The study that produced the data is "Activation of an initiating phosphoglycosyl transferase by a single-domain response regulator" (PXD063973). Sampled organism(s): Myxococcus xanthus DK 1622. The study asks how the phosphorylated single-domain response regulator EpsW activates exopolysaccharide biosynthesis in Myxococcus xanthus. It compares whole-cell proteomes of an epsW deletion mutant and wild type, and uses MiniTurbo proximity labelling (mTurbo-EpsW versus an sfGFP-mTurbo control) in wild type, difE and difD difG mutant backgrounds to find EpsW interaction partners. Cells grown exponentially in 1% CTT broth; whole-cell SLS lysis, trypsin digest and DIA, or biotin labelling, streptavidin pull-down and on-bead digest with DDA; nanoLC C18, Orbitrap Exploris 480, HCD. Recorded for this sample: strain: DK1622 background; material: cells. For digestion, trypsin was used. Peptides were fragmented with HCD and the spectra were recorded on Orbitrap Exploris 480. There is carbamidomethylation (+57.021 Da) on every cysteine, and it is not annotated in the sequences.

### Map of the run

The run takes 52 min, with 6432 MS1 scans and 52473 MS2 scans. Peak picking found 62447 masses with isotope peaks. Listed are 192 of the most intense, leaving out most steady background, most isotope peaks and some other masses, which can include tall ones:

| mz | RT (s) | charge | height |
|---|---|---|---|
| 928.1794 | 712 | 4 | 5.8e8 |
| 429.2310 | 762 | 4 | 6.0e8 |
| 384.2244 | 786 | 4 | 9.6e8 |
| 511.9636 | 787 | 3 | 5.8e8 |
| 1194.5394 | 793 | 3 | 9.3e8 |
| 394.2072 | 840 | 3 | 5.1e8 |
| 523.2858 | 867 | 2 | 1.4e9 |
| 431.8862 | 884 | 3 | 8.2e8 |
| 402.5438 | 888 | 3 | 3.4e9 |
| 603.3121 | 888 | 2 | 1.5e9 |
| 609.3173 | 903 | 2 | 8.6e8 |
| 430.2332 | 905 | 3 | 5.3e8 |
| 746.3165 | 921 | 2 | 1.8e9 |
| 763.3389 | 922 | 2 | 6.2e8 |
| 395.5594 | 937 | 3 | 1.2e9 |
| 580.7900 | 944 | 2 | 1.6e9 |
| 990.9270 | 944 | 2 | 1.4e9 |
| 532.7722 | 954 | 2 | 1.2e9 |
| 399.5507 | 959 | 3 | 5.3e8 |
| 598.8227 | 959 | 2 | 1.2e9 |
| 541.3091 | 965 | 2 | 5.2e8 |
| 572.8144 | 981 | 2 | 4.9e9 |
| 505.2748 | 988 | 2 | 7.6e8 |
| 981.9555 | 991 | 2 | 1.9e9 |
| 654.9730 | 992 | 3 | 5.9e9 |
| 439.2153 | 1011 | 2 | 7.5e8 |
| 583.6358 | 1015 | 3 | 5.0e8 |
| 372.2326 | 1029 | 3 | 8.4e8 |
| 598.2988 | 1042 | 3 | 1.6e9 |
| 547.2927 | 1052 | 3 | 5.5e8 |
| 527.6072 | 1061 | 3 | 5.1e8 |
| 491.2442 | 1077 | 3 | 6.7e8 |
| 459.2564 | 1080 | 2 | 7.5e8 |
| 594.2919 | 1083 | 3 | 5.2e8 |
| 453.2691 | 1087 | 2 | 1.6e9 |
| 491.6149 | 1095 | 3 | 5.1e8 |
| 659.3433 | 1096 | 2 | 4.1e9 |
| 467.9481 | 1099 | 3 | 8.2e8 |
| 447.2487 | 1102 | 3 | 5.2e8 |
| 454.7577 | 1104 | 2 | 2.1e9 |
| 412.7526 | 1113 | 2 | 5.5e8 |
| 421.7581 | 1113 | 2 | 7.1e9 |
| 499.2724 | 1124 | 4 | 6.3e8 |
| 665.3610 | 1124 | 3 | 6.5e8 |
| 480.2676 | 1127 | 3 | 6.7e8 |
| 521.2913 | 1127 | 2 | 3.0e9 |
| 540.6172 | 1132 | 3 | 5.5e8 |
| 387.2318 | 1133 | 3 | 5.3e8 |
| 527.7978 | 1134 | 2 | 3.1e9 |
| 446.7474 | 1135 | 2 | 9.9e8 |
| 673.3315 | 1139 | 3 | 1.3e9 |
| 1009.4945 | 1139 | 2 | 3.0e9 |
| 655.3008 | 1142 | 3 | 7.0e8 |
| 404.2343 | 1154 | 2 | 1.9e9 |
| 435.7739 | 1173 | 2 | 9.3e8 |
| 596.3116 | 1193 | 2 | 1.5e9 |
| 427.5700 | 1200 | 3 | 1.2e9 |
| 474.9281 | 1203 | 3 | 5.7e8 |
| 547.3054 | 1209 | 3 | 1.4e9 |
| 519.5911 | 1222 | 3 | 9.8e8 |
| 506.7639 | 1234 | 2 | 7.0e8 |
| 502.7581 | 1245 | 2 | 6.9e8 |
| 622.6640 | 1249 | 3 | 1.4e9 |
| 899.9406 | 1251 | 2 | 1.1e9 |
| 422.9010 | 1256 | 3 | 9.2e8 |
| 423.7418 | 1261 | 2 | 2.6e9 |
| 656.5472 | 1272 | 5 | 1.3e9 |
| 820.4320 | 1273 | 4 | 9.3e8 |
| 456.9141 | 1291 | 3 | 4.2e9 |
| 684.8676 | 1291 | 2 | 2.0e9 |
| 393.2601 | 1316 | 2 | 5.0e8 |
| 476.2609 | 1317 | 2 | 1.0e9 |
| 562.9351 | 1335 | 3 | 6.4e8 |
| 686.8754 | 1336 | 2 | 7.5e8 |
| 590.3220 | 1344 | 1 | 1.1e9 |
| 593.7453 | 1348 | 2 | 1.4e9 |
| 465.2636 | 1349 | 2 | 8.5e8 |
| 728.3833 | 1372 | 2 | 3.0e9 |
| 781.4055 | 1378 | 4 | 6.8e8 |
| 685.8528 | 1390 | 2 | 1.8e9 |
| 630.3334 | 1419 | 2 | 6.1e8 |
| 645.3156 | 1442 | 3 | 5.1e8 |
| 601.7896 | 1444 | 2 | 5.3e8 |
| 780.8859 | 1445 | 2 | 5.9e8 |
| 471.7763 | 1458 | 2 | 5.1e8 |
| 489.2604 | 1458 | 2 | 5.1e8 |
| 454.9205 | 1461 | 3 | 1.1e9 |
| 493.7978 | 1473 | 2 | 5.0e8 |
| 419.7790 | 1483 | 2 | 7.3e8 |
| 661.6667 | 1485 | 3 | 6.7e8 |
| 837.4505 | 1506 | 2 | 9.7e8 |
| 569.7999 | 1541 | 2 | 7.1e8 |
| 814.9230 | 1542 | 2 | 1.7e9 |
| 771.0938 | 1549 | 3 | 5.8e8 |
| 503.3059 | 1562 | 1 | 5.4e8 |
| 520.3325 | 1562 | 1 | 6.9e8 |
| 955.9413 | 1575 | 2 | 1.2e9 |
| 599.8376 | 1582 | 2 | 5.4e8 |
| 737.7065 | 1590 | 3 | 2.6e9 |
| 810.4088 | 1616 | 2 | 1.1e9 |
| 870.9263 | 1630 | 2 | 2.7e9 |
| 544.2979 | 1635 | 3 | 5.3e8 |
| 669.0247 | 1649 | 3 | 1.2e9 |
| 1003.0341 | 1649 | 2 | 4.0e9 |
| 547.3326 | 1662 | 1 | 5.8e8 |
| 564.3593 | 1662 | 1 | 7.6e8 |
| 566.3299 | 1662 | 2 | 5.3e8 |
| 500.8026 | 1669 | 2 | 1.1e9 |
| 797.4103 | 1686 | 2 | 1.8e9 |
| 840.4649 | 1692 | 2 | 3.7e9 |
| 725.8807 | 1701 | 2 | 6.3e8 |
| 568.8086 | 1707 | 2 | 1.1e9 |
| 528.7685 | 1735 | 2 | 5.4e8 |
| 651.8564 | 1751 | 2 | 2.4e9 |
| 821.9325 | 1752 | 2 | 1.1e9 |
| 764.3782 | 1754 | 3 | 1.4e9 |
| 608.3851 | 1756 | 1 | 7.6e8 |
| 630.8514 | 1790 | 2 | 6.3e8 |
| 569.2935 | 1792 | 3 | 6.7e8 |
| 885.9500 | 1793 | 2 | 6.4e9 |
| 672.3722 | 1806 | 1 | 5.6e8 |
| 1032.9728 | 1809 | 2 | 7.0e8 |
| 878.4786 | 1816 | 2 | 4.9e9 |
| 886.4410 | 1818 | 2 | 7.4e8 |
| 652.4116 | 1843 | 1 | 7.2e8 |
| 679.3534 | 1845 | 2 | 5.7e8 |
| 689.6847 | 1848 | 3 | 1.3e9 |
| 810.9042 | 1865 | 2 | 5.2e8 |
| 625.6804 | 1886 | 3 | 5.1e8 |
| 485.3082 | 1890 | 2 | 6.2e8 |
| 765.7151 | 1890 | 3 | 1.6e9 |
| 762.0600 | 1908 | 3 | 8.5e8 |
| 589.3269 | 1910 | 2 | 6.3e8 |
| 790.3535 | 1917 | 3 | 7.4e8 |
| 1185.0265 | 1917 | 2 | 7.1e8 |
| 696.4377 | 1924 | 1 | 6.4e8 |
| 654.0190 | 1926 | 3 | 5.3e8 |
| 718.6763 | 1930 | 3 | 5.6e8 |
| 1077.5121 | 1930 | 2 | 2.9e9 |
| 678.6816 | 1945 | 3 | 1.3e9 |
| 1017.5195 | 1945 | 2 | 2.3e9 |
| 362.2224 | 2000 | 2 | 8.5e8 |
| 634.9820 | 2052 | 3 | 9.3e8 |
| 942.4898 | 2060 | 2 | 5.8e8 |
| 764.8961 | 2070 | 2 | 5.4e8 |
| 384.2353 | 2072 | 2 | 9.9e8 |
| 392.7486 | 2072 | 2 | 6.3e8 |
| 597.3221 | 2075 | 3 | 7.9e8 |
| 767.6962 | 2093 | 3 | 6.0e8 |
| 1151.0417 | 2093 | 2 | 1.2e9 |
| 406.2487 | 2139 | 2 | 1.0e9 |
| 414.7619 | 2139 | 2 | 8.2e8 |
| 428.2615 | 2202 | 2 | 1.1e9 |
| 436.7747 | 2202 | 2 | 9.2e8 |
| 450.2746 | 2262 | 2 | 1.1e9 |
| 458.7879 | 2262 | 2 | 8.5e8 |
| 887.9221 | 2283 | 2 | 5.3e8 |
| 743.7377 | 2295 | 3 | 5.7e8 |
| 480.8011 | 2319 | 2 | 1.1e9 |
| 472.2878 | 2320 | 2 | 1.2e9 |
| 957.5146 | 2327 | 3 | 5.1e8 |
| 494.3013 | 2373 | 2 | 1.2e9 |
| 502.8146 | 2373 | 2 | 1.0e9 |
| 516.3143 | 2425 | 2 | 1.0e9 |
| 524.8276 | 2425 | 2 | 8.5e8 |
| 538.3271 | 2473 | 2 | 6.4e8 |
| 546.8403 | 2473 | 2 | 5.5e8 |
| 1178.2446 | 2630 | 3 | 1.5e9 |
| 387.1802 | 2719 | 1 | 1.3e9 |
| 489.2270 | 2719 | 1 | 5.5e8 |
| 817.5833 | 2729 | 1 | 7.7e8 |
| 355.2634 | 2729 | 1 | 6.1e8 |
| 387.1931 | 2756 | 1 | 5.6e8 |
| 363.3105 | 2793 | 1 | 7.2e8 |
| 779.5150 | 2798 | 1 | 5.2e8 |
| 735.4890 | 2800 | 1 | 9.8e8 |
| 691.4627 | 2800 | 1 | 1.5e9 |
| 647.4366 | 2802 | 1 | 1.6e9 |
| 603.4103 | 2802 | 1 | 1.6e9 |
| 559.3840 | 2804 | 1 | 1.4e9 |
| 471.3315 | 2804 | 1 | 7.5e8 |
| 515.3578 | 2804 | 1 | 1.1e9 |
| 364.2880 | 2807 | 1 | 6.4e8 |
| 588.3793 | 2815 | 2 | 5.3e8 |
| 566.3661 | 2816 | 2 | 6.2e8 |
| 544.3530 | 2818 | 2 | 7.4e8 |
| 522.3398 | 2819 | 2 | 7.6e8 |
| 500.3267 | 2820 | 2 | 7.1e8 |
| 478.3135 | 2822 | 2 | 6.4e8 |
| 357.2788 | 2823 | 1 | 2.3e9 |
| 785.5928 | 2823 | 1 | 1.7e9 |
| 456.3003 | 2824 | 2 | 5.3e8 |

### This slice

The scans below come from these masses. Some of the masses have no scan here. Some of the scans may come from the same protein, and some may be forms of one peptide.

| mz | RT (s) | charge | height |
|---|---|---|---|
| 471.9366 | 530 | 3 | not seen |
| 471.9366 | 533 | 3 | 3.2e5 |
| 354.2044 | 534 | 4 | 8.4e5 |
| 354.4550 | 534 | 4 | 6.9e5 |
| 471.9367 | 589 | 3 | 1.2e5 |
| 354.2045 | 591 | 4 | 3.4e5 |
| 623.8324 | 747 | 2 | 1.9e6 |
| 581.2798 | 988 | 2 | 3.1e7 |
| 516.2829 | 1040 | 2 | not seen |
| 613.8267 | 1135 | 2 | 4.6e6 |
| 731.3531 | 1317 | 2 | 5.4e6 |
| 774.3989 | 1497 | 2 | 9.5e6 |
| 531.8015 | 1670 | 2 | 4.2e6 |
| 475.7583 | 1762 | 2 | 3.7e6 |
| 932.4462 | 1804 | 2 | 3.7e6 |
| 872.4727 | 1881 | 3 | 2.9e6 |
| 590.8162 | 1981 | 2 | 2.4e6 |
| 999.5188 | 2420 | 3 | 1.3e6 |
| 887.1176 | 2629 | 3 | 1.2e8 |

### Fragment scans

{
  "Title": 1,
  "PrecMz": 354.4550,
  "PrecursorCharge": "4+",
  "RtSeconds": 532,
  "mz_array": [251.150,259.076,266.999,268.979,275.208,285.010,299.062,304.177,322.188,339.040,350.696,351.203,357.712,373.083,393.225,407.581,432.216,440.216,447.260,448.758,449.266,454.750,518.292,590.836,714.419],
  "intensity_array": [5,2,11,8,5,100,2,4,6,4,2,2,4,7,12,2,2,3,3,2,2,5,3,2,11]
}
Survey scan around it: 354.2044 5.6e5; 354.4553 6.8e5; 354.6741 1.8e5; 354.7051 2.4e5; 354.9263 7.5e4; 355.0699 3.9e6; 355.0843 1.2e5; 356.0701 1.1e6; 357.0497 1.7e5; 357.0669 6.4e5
Peptide: HLAAIGHPVAGDKK with an M+1 precursor, probability 0.99
Protein: Pseudouridine synthase (MXAN_5912, Q1CZX4)
Ions assigned:
393.225 b4
714.419 y7
322.188 b3
251.150 b2
275.208 y2
454.750 y9^2
304.177 b3-H2O
357.712 y7^2
518.292 y5
440.216 int PVAGD
447.260 y4
350.696 b7^2
448.758 b9^2

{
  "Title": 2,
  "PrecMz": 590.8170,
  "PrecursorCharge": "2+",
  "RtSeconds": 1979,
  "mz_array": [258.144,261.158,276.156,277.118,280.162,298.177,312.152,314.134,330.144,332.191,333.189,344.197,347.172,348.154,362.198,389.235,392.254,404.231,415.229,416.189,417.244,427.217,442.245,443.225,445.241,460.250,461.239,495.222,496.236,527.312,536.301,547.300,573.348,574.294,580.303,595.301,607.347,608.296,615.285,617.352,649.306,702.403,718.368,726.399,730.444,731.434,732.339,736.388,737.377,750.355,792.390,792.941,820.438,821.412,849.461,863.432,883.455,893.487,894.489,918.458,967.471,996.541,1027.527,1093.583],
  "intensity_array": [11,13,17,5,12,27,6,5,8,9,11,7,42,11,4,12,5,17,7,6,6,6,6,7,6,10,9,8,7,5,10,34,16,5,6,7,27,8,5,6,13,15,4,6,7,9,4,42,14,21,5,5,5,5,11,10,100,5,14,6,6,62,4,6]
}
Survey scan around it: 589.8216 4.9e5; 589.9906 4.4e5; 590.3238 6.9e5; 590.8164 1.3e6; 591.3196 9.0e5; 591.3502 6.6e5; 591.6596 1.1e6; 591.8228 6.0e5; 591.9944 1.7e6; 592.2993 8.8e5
Peptide: SPLFEAFIEK, probability 0.99
Protein: Polyketide synthase (MXAN_4292, Q1D4F6)
Ions assigned:
883.455 y7
996.541 y8
736.388 y6
547.300 y9^2
607.347 y5
298.177 b3
276.156 y2
261.158 int LF
280.162 b3-H2O
389.235 y3
258.144 y2-H2O
348.154 int FEA
536.301 y4
461.239 int LFEA
330.144 int FEA-H2O
495.222 int FEAF
445.241 b4
1093.583 y9
792.390 b7
574.294 b5
277.118 int FE
718.368 y6-H2O

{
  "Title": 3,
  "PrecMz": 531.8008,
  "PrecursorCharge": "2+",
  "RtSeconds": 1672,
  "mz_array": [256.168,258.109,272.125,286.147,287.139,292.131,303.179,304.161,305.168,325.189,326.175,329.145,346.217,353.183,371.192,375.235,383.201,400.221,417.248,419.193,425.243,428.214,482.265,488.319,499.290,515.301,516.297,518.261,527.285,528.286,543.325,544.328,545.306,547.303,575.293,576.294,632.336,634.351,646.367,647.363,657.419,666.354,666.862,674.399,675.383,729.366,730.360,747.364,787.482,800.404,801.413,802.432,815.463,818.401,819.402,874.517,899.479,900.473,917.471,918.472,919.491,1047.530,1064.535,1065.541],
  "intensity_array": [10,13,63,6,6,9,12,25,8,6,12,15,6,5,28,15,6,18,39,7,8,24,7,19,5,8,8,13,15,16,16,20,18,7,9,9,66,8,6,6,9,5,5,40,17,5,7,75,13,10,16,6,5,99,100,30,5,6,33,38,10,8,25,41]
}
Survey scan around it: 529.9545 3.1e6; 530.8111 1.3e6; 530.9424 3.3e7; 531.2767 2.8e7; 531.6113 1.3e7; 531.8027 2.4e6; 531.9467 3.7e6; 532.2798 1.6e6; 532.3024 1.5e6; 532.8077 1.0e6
Peptide: STSLWLVTR, probability 0.90
Protein: Polyketide synthase (MXAN_4292, Q1D4F6)
Ions assigned:
674.399 y5
874.517 y7
371.192 b4-H2O
488.319 y4
375.235 y3
258.109 b3-H2O
787.482 y6
Probable second peptide in the scan: GVDGVVFVADSQIER, 3+, precursor 530.94. Ions: b3 272.125, y2 304.161, b4 329.145, y3 417.248, b5 428.214, b6 527.285, y4 545.306, y5 632.336, y6 747.364, y7 818.401, y8 917.471, y9 1064.535

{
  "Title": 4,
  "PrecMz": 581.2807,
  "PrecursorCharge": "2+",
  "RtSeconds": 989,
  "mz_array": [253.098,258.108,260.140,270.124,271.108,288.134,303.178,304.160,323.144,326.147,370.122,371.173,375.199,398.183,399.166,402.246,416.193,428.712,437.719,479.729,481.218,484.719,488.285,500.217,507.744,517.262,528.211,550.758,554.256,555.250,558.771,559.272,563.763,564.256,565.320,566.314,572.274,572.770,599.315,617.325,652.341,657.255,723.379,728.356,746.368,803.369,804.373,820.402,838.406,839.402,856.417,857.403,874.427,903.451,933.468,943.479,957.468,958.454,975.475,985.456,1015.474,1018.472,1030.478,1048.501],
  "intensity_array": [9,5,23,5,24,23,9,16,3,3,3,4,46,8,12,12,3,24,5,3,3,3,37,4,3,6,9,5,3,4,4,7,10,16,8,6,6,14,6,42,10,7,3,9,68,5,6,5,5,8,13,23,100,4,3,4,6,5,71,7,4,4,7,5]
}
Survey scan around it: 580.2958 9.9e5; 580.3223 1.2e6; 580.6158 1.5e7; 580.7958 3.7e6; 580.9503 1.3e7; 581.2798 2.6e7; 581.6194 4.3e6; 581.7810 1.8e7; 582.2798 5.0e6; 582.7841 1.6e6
Peptide: WTQEELAER, probability 0.99
Protein: Transcriptional regulator (MXAN_2709, Q1D8U7)
Ions assigned:
874.427 y7
975.475 y8
746.368 y6
375.199 y3
617.325 y5
488.285 y4
428.712 y7-H2O^2
857.403 y7-NH3
260.140 a2
288.134 b2
304.160 y2
572.770 parent-NH3^2
856.417 y7-H2O
399.166 b3-NH3
728.356 y6-H2O
528.211 b4-NH3
398.183 b3-H2O
657.255 b5-NH3
572.274 parent-H2O^2
957.468 y8-H2O
599.315 y5-H2O
270.124 b2-H2O
437.719 y7^2
958.454 y8-NH3
258.108 int QE
416.193 b3
479.729 y8-NH3^2
Probable second peptide in the scan: VSAHYSTGVDASYVAGR, 3+, precursor 580.62. Ions: y3 303.178, y4 402.246, y6 652.341, y7 723.379, b8 803.369, y8 838.406

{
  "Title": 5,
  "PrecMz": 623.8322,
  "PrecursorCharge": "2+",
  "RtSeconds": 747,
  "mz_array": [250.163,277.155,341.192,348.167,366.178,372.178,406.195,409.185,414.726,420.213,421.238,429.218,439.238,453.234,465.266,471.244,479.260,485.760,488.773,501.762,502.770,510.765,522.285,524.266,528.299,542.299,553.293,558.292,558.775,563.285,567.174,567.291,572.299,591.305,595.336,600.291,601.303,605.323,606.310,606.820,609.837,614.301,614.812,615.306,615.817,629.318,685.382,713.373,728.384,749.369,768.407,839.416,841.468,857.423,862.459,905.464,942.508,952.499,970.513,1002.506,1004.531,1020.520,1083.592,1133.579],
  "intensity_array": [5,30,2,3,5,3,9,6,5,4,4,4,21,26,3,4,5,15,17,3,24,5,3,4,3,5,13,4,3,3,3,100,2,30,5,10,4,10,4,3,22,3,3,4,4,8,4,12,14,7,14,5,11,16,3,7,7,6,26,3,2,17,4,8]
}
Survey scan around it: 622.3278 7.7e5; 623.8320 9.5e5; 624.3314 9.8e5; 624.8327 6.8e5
Peptide: no reliable match

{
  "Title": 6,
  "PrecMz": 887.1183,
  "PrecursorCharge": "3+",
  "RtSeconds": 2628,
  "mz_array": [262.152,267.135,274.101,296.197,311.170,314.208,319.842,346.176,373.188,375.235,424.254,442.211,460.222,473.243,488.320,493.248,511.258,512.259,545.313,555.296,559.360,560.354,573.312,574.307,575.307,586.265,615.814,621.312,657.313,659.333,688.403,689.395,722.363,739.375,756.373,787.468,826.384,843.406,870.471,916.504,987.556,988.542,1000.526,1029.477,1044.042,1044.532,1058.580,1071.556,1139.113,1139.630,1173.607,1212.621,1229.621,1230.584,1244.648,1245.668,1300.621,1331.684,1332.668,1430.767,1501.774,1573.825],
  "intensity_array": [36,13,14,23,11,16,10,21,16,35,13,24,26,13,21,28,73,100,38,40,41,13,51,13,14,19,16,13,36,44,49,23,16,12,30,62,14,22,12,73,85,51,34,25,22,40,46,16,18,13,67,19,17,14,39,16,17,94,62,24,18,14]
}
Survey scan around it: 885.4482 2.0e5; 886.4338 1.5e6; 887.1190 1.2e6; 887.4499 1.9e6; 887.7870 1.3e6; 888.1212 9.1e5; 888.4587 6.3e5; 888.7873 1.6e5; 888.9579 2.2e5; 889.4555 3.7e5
Peptide: LMQSLPAGGTMAAVSADAAEVEALLSR, probability 0.99
Protein: Polyketide synthase (MXAN_4292, Q1D4F6)
Ions assigned:
1331.684 y13
987.556 y9
916.504 y8
1173.607 y11
787.468 y7
573.312 b5
688.403 y6
1058.580 y10
559.360 y5
555.296 b5-H2O
1244.648 y12
545.313 a5
262.152 y2
375.235 y3
460.222 b4
442.211 b4-H2O
1430.767 y14
296.197 int LLS-H2O
1044.042 y22^2
488.320 y4
1501.774 y15
1229.621 b13
314.208 int LLS
373.188 b3

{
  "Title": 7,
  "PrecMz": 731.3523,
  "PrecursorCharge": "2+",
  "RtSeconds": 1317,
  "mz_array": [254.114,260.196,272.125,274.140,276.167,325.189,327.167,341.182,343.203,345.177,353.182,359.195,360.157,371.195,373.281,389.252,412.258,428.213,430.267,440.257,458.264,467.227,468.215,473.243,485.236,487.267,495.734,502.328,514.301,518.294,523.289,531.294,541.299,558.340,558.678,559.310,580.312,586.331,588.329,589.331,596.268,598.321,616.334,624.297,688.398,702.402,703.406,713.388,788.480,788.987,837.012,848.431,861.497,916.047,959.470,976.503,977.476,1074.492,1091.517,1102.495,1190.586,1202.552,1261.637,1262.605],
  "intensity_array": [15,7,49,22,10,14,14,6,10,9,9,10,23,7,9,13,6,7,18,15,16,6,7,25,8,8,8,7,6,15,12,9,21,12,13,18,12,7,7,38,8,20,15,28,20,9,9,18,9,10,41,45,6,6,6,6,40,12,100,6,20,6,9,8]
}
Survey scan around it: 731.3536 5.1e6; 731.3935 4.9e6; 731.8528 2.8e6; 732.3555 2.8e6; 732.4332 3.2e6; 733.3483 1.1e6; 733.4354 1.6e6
Peptide: EAAVNECVAELTR, probability 0.99
Protein: Polyketide synthase (MXAN_4292, Q1D4F6)
Ions assigned:
1091.517 y9
272.125 b3
848.431 y7
977.476 y8
589.331 y5
688.398 y6
1190.586 y10
254.114 b3-H2O
518.294 y4
389.252 y3
1074.492 y9-NH3
276.167 y2
353.182 b4-H2O
485.236 b5
596.268 b6-H2O
468.215 b5-NH3
371.195 b4
467.227 b5-H2O
959.470 y8-H2O

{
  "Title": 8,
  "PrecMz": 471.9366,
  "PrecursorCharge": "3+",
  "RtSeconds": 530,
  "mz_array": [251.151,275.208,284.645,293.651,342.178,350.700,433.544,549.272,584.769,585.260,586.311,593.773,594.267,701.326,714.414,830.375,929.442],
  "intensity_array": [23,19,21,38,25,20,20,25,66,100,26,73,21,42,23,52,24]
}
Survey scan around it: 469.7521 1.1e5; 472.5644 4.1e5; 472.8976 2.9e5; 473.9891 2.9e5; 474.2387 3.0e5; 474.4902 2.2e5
Peptide: HLAAIGHPVAGDKK, probability 0.60 or something unlisted, probability 0.40
Protein: Pseudouridine synthase (MXAN_5912, Q1CZX4), if the peptide is right
Ions assigned:
251.151 b2
714.414 y7
350.700 b7^2
275.208 y2

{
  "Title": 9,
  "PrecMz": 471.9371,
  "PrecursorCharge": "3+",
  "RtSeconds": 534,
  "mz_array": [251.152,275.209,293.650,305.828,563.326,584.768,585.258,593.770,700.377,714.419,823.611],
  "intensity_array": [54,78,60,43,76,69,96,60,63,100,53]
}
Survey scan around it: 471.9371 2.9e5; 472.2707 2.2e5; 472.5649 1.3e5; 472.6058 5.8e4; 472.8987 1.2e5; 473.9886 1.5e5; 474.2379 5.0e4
Peptide: HLAAIGHPVAGDKK, probability 0.90
Protein: Pseudouridine synthase (MXAN_5912, Q1CZX4)
Ions assigned:
714.419 y7
275.209 y2
563.326 b6
700.377 b7
251.152 b2

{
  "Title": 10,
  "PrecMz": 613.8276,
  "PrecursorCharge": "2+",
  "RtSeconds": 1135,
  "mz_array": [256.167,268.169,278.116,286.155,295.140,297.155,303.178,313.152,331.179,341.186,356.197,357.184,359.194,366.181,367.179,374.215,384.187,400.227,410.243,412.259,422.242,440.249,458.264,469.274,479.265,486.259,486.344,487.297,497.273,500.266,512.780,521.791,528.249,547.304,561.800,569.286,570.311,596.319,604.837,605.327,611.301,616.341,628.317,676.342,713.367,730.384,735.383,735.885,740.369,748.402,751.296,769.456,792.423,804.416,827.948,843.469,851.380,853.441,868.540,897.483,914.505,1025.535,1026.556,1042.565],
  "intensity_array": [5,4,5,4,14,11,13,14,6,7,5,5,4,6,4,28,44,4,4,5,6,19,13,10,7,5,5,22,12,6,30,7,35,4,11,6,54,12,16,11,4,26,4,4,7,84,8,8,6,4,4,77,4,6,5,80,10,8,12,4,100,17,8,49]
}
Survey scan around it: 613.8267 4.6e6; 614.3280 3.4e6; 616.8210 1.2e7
Peptide: SPQALNELAQR, probability 0.99
Protein: Polyketide synthase (MXAN_4292, Q1D4F6)
Ions assigned:
914.505 y8
730.384 y6
843.469 y7
570.311 y10^2
1042.565 y9
384.187 b4
512.780 y9-H2O^2
374.215 y3
616.341 y5
487.297 y4
1025.535 y9-NH3
295.140 b3-H2O
313.152 b3
303.178 y2
497.273 b5
297.155 int PQA
561.800 y10-NH3^2
469.274 a5
853.441 b8
521.791 y9^2
479.265 b5-H2O
422.242 y7^2
366.181 b4-H2O
357.184 y3-NH3
897.483 y8-NH3
410.243 int PQAL

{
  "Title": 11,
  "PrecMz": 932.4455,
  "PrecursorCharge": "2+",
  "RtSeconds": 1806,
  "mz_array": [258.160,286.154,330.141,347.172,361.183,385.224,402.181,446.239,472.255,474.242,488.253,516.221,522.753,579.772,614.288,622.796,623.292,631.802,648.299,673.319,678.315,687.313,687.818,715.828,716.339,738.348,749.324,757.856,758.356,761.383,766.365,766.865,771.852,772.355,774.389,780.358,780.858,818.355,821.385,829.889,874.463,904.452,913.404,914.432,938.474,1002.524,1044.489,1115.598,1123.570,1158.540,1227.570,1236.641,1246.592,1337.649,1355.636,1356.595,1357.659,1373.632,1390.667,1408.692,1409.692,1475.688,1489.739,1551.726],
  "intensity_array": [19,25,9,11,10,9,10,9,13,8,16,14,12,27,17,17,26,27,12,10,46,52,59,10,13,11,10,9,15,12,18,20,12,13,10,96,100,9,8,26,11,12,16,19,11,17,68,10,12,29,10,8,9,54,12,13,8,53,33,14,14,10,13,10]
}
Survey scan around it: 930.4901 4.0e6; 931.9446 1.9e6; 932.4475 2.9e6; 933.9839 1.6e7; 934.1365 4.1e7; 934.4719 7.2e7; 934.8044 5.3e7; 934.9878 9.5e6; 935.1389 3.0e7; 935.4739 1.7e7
Peptide: GPGYVCDIQLLTADGER, probability 0.99
Protein: Polyketide synthase (MXAN_4292, Q1D4F6)
Ions assigned:
687.818 y12-NH3^2 isotope
1373.632 y12-NH3
687.313 y12-NH3^2
1390.667 y12
286.154 y2-H2O
1002.524 y9
1489.739 y13
761.383 y7
648.299 y6
874.463 y8
1115.598 y10
361.183 y3
446.239 a5
474.242 b5

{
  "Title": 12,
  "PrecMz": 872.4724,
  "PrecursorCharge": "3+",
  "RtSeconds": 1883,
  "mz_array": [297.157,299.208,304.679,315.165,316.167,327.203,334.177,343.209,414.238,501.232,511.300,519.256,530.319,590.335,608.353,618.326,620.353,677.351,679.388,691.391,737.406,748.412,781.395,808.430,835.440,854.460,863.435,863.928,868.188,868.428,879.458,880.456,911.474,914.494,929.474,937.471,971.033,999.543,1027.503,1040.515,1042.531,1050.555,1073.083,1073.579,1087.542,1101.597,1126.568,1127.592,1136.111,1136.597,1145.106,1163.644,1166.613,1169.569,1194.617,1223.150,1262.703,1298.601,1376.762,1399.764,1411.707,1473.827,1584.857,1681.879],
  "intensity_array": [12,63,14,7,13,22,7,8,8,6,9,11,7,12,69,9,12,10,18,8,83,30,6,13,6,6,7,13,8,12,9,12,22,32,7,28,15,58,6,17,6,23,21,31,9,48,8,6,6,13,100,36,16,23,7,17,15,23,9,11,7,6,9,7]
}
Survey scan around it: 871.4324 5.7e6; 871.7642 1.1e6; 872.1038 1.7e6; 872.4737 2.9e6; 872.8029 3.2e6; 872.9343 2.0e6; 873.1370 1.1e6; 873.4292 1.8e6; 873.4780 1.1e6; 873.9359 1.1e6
Peptide: VAGVSGFGLSGVNAHVLIEEAPPAPAR, probability 0.99
Protein: Polyketide synthase (MXAN_4292, Q1D4F6)
Ions assigned:
1145.106 y23^2
608.353 y6
299.208 a4
999.543 y20^2
1101.597 b23^2
1163.644 y11
914.494 y18^2
1073.579 y21^2 isotope
937.471 y9
1050.555 y10
327.203 b4
1073.083 y21^2
679.388 y7
1223.150 y25^2
971.033 y19^2
1262.703 y12
304.679 y6^2
1136.597 y23-NH3^2
808.430 y8
590.335 a7
1399.764 y13
677.351 b15^2
618.326 b7
511.300 y5
1584.857 y15
414.238 b5
343.209 y3
691.391 y13-H2O^2
315.165 int AGVS
1136.111 y23-H2O^2
1127.592 b13-H2O

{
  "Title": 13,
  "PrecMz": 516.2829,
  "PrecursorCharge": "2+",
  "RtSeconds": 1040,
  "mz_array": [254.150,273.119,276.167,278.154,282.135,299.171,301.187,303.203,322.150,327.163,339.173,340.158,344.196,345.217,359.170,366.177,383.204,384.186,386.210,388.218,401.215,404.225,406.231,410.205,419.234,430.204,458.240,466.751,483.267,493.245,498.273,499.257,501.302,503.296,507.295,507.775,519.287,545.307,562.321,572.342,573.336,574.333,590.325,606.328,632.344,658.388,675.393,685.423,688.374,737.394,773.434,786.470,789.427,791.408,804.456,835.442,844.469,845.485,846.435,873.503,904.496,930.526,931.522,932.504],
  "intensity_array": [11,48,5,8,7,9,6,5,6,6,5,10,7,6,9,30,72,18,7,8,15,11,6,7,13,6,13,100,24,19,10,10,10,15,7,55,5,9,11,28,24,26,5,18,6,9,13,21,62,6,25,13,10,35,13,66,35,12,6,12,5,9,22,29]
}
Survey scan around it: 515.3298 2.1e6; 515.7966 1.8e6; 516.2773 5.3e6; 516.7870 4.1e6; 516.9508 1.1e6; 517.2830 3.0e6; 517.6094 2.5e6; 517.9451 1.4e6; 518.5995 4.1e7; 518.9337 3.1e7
Peptide: VPFNAVQTR, probability 0.99
Protein: Polyketide synthase (MXAN_4292, Q1D4F6)
Ions assigned:
466.751 y8^2
835.442 y7
688.374 y6
507.775 parent-NH3^2
574.333 y5
503.296 y4
458.240 b4
404.225 y3
359.170 int PFN
299.171 int AVQ
344.196 b3
276.167 y2
Probable second peptide in the scan: TGSTLALSGPK, 2+, precursor 516.29. Ions: y3 301.187, y4 388.218, y5 501.302, y6 572.342, y7 685.423, y8 786.470, y9 873.503, y10 930.526

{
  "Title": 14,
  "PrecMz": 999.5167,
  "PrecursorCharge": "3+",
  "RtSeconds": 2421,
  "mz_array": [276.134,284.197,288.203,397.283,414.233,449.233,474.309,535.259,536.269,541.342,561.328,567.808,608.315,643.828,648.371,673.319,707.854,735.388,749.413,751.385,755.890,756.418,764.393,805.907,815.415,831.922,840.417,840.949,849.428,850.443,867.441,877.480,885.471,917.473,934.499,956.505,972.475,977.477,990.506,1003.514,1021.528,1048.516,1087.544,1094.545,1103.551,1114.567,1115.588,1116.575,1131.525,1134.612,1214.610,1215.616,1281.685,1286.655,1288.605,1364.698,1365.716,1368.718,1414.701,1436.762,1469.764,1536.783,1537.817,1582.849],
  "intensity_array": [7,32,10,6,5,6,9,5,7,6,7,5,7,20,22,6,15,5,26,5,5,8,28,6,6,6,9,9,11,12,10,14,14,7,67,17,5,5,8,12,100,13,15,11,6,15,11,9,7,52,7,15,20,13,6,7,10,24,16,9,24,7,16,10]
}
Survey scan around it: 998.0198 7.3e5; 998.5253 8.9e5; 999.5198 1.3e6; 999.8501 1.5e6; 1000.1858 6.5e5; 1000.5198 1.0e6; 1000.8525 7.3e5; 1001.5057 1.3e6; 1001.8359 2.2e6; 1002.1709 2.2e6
Peptide: LAVLGSSQEAMQAQLTSFLSGQTSSSVLR, probability 0.99
Protein: Polyketide synthase (MXAN_4292, Q1D4F6)
Ions assigned:
1021.528 y10
934.499 y9
1134.612 y11
284.197 b3
749.413 y7
1469.764 y14
1368.718 y13
648.371 y6
1281.685 y12
956.505 b10
1414.701 b14
1215.616 b12
1087.544 b11
877.480 y8
885.471 b9
1286.655 b13
1003.514 y10-H2O
288.203 y2
1582.849 y15
474.309 y4
756.418 b8
917.473 y9-NH3
561.328 y5
397.283 b4
541.342 b6
567.808 y11^2
735.388 y14^2
414.233 int AQLT

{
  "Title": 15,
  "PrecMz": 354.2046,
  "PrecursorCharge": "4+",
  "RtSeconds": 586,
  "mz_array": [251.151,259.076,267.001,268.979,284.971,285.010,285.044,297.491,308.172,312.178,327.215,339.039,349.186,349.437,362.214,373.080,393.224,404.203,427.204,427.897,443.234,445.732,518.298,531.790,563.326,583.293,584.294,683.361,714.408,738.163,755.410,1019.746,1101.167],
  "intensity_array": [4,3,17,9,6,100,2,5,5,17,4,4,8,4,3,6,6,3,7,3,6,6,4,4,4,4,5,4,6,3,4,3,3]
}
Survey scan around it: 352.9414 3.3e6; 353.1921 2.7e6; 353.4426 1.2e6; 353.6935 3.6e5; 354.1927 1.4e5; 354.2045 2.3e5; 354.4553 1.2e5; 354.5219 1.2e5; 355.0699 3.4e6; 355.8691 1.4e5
The same neutral mass as scan 9, at another charge. The peaks in common include that scan's b2, b6 and y7.
Peptide: HLAAIGHPVAGDKK, probability 0.90
Protein: Pseudouridine synthase (MXAN_5912, Q1CZX4)
Ions assigned:
393.224 b4
714.408 y7
251.151 b2
563.326 b6
518.298 y5

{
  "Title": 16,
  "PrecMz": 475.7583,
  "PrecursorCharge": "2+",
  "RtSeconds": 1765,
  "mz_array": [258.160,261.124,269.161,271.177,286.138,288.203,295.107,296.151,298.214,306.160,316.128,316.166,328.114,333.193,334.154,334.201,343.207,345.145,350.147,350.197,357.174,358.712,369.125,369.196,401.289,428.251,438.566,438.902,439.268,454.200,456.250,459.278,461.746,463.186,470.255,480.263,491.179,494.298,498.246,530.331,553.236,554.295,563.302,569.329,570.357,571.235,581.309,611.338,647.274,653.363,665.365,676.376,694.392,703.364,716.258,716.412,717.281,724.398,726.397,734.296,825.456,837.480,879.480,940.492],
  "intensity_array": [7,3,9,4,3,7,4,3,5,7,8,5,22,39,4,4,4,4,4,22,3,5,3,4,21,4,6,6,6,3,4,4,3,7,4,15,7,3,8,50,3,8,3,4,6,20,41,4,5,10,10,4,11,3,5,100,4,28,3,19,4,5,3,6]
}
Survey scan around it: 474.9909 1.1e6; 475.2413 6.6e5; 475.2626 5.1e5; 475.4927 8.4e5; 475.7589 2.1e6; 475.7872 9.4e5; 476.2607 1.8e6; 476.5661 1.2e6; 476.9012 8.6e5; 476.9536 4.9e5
Peptide: AYWELLR, probability 0.99
Protein: Polyketide synthase (MXAN_4292, Q1D4F6)
Ions assigned:
716.412 y5
530.331 y4
350.197 y5-NH3^2
401.289 y3
288.203 y2
358.712 y5^2
271.177 y2-NH3
879.480 y6
Probable second peptide in the scan: DKPDDYLTFWK, 3+, precursor 476.57. Ions: y2 333.193, y3 480.263, b5 571.235, y4 581.309, y5 694.392

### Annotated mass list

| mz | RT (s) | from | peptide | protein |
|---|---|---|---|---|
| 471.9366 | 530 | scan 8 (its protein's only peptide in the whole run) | HLAAIGHPVAGDKK (uncertain) | Pseudouridine synthase (Q1CZX4), if the peptide is right (rests on one peptide) |
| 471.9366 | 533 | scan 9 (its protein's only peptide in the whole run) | HLAAIGHPVAGDKK | Pseudouridine synthase (Q1CZX4) (rests on one peptide) |
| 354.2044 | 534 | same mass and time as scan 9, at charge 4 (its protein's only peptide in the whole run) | HLAAIGHPVAGDKK | Pseudouridine synthase (Q1CZX4) (rests on one peptide) |
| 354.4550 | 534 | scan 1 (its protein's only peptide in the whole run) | HLAAIGHPVAGDKK with an M+1 precursor | Pseudouridine synthase (Q1CZX4) (rests on one peptide) |
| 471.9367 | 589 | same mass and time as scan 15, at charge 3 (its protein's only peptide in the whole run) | HLAAIGHPVAGDKK | Pseudouridine synthase (Q1CZX4) (rests on one peptide) |
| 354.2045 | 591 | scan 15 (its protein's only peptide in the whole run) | HLAAIGHPVAGDKK | Pseudouridine synthase (Q1CZX4) (rests on one peptide) |
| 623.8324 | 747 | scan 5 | unknown | - |
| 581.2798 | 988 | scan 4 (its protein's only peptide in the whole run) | WTQEELAER | Transcriptional regulator (Q1D8U7) (rests on one peptide) |
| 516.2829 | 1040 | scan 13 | VPFNAVQTR | Polyketide synthase (Q1D4F6) |
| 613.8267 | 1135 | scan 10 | SPQALNELAQR | Polyketide synthase (Q1D4F6) |
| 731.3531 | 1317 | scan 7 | EAAVNECVAELTR | Polyketide synthase (Q1D4F6) |
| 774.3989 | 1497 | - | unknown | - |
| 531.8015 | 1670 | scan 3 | STSLWLVTR | Polyketide synthase (Q1D4F6) |
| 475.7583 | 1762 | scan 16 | AYWELLR | Polyketide synthase (Q1D4F6) |
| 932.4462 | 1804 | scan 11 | GPGYVCDIQLLTADGER | Polyketide synthase (Q1D4F6) |
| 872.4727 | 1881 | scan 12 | VAGVSGFGLSGVNAHVLIEEAPPAPAR | Polyketide synthase (Q1D4F6) |
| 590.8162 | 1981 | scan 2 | SPLFEAFIEK | Polyketide synthase (Q1D4F6) |
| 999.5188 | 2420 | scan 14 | LAVLGSSQEAMQAQLTSFLSGQTSSSVLR | Polyketide synthase (Q1D4F6) |
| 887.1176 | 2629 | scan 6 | LMQSLPAGGTMAAVSADAAEVEALLSR | Polyketide synthase (Q1D4F6) |

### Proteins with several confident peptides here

- Scans 2, 3, 6, 7, 10, 11, 12, 13, 14 and 16: 10 peptides of Polyketide synthase (MXAN_4292, Q1D4F6). These scans cover residues 50-56, 160-168, 437-463, 481-491, 524-552, 685-711, 733-745, 1187-1203, 1355-1363 and 1693-1702 of its 1843 residues.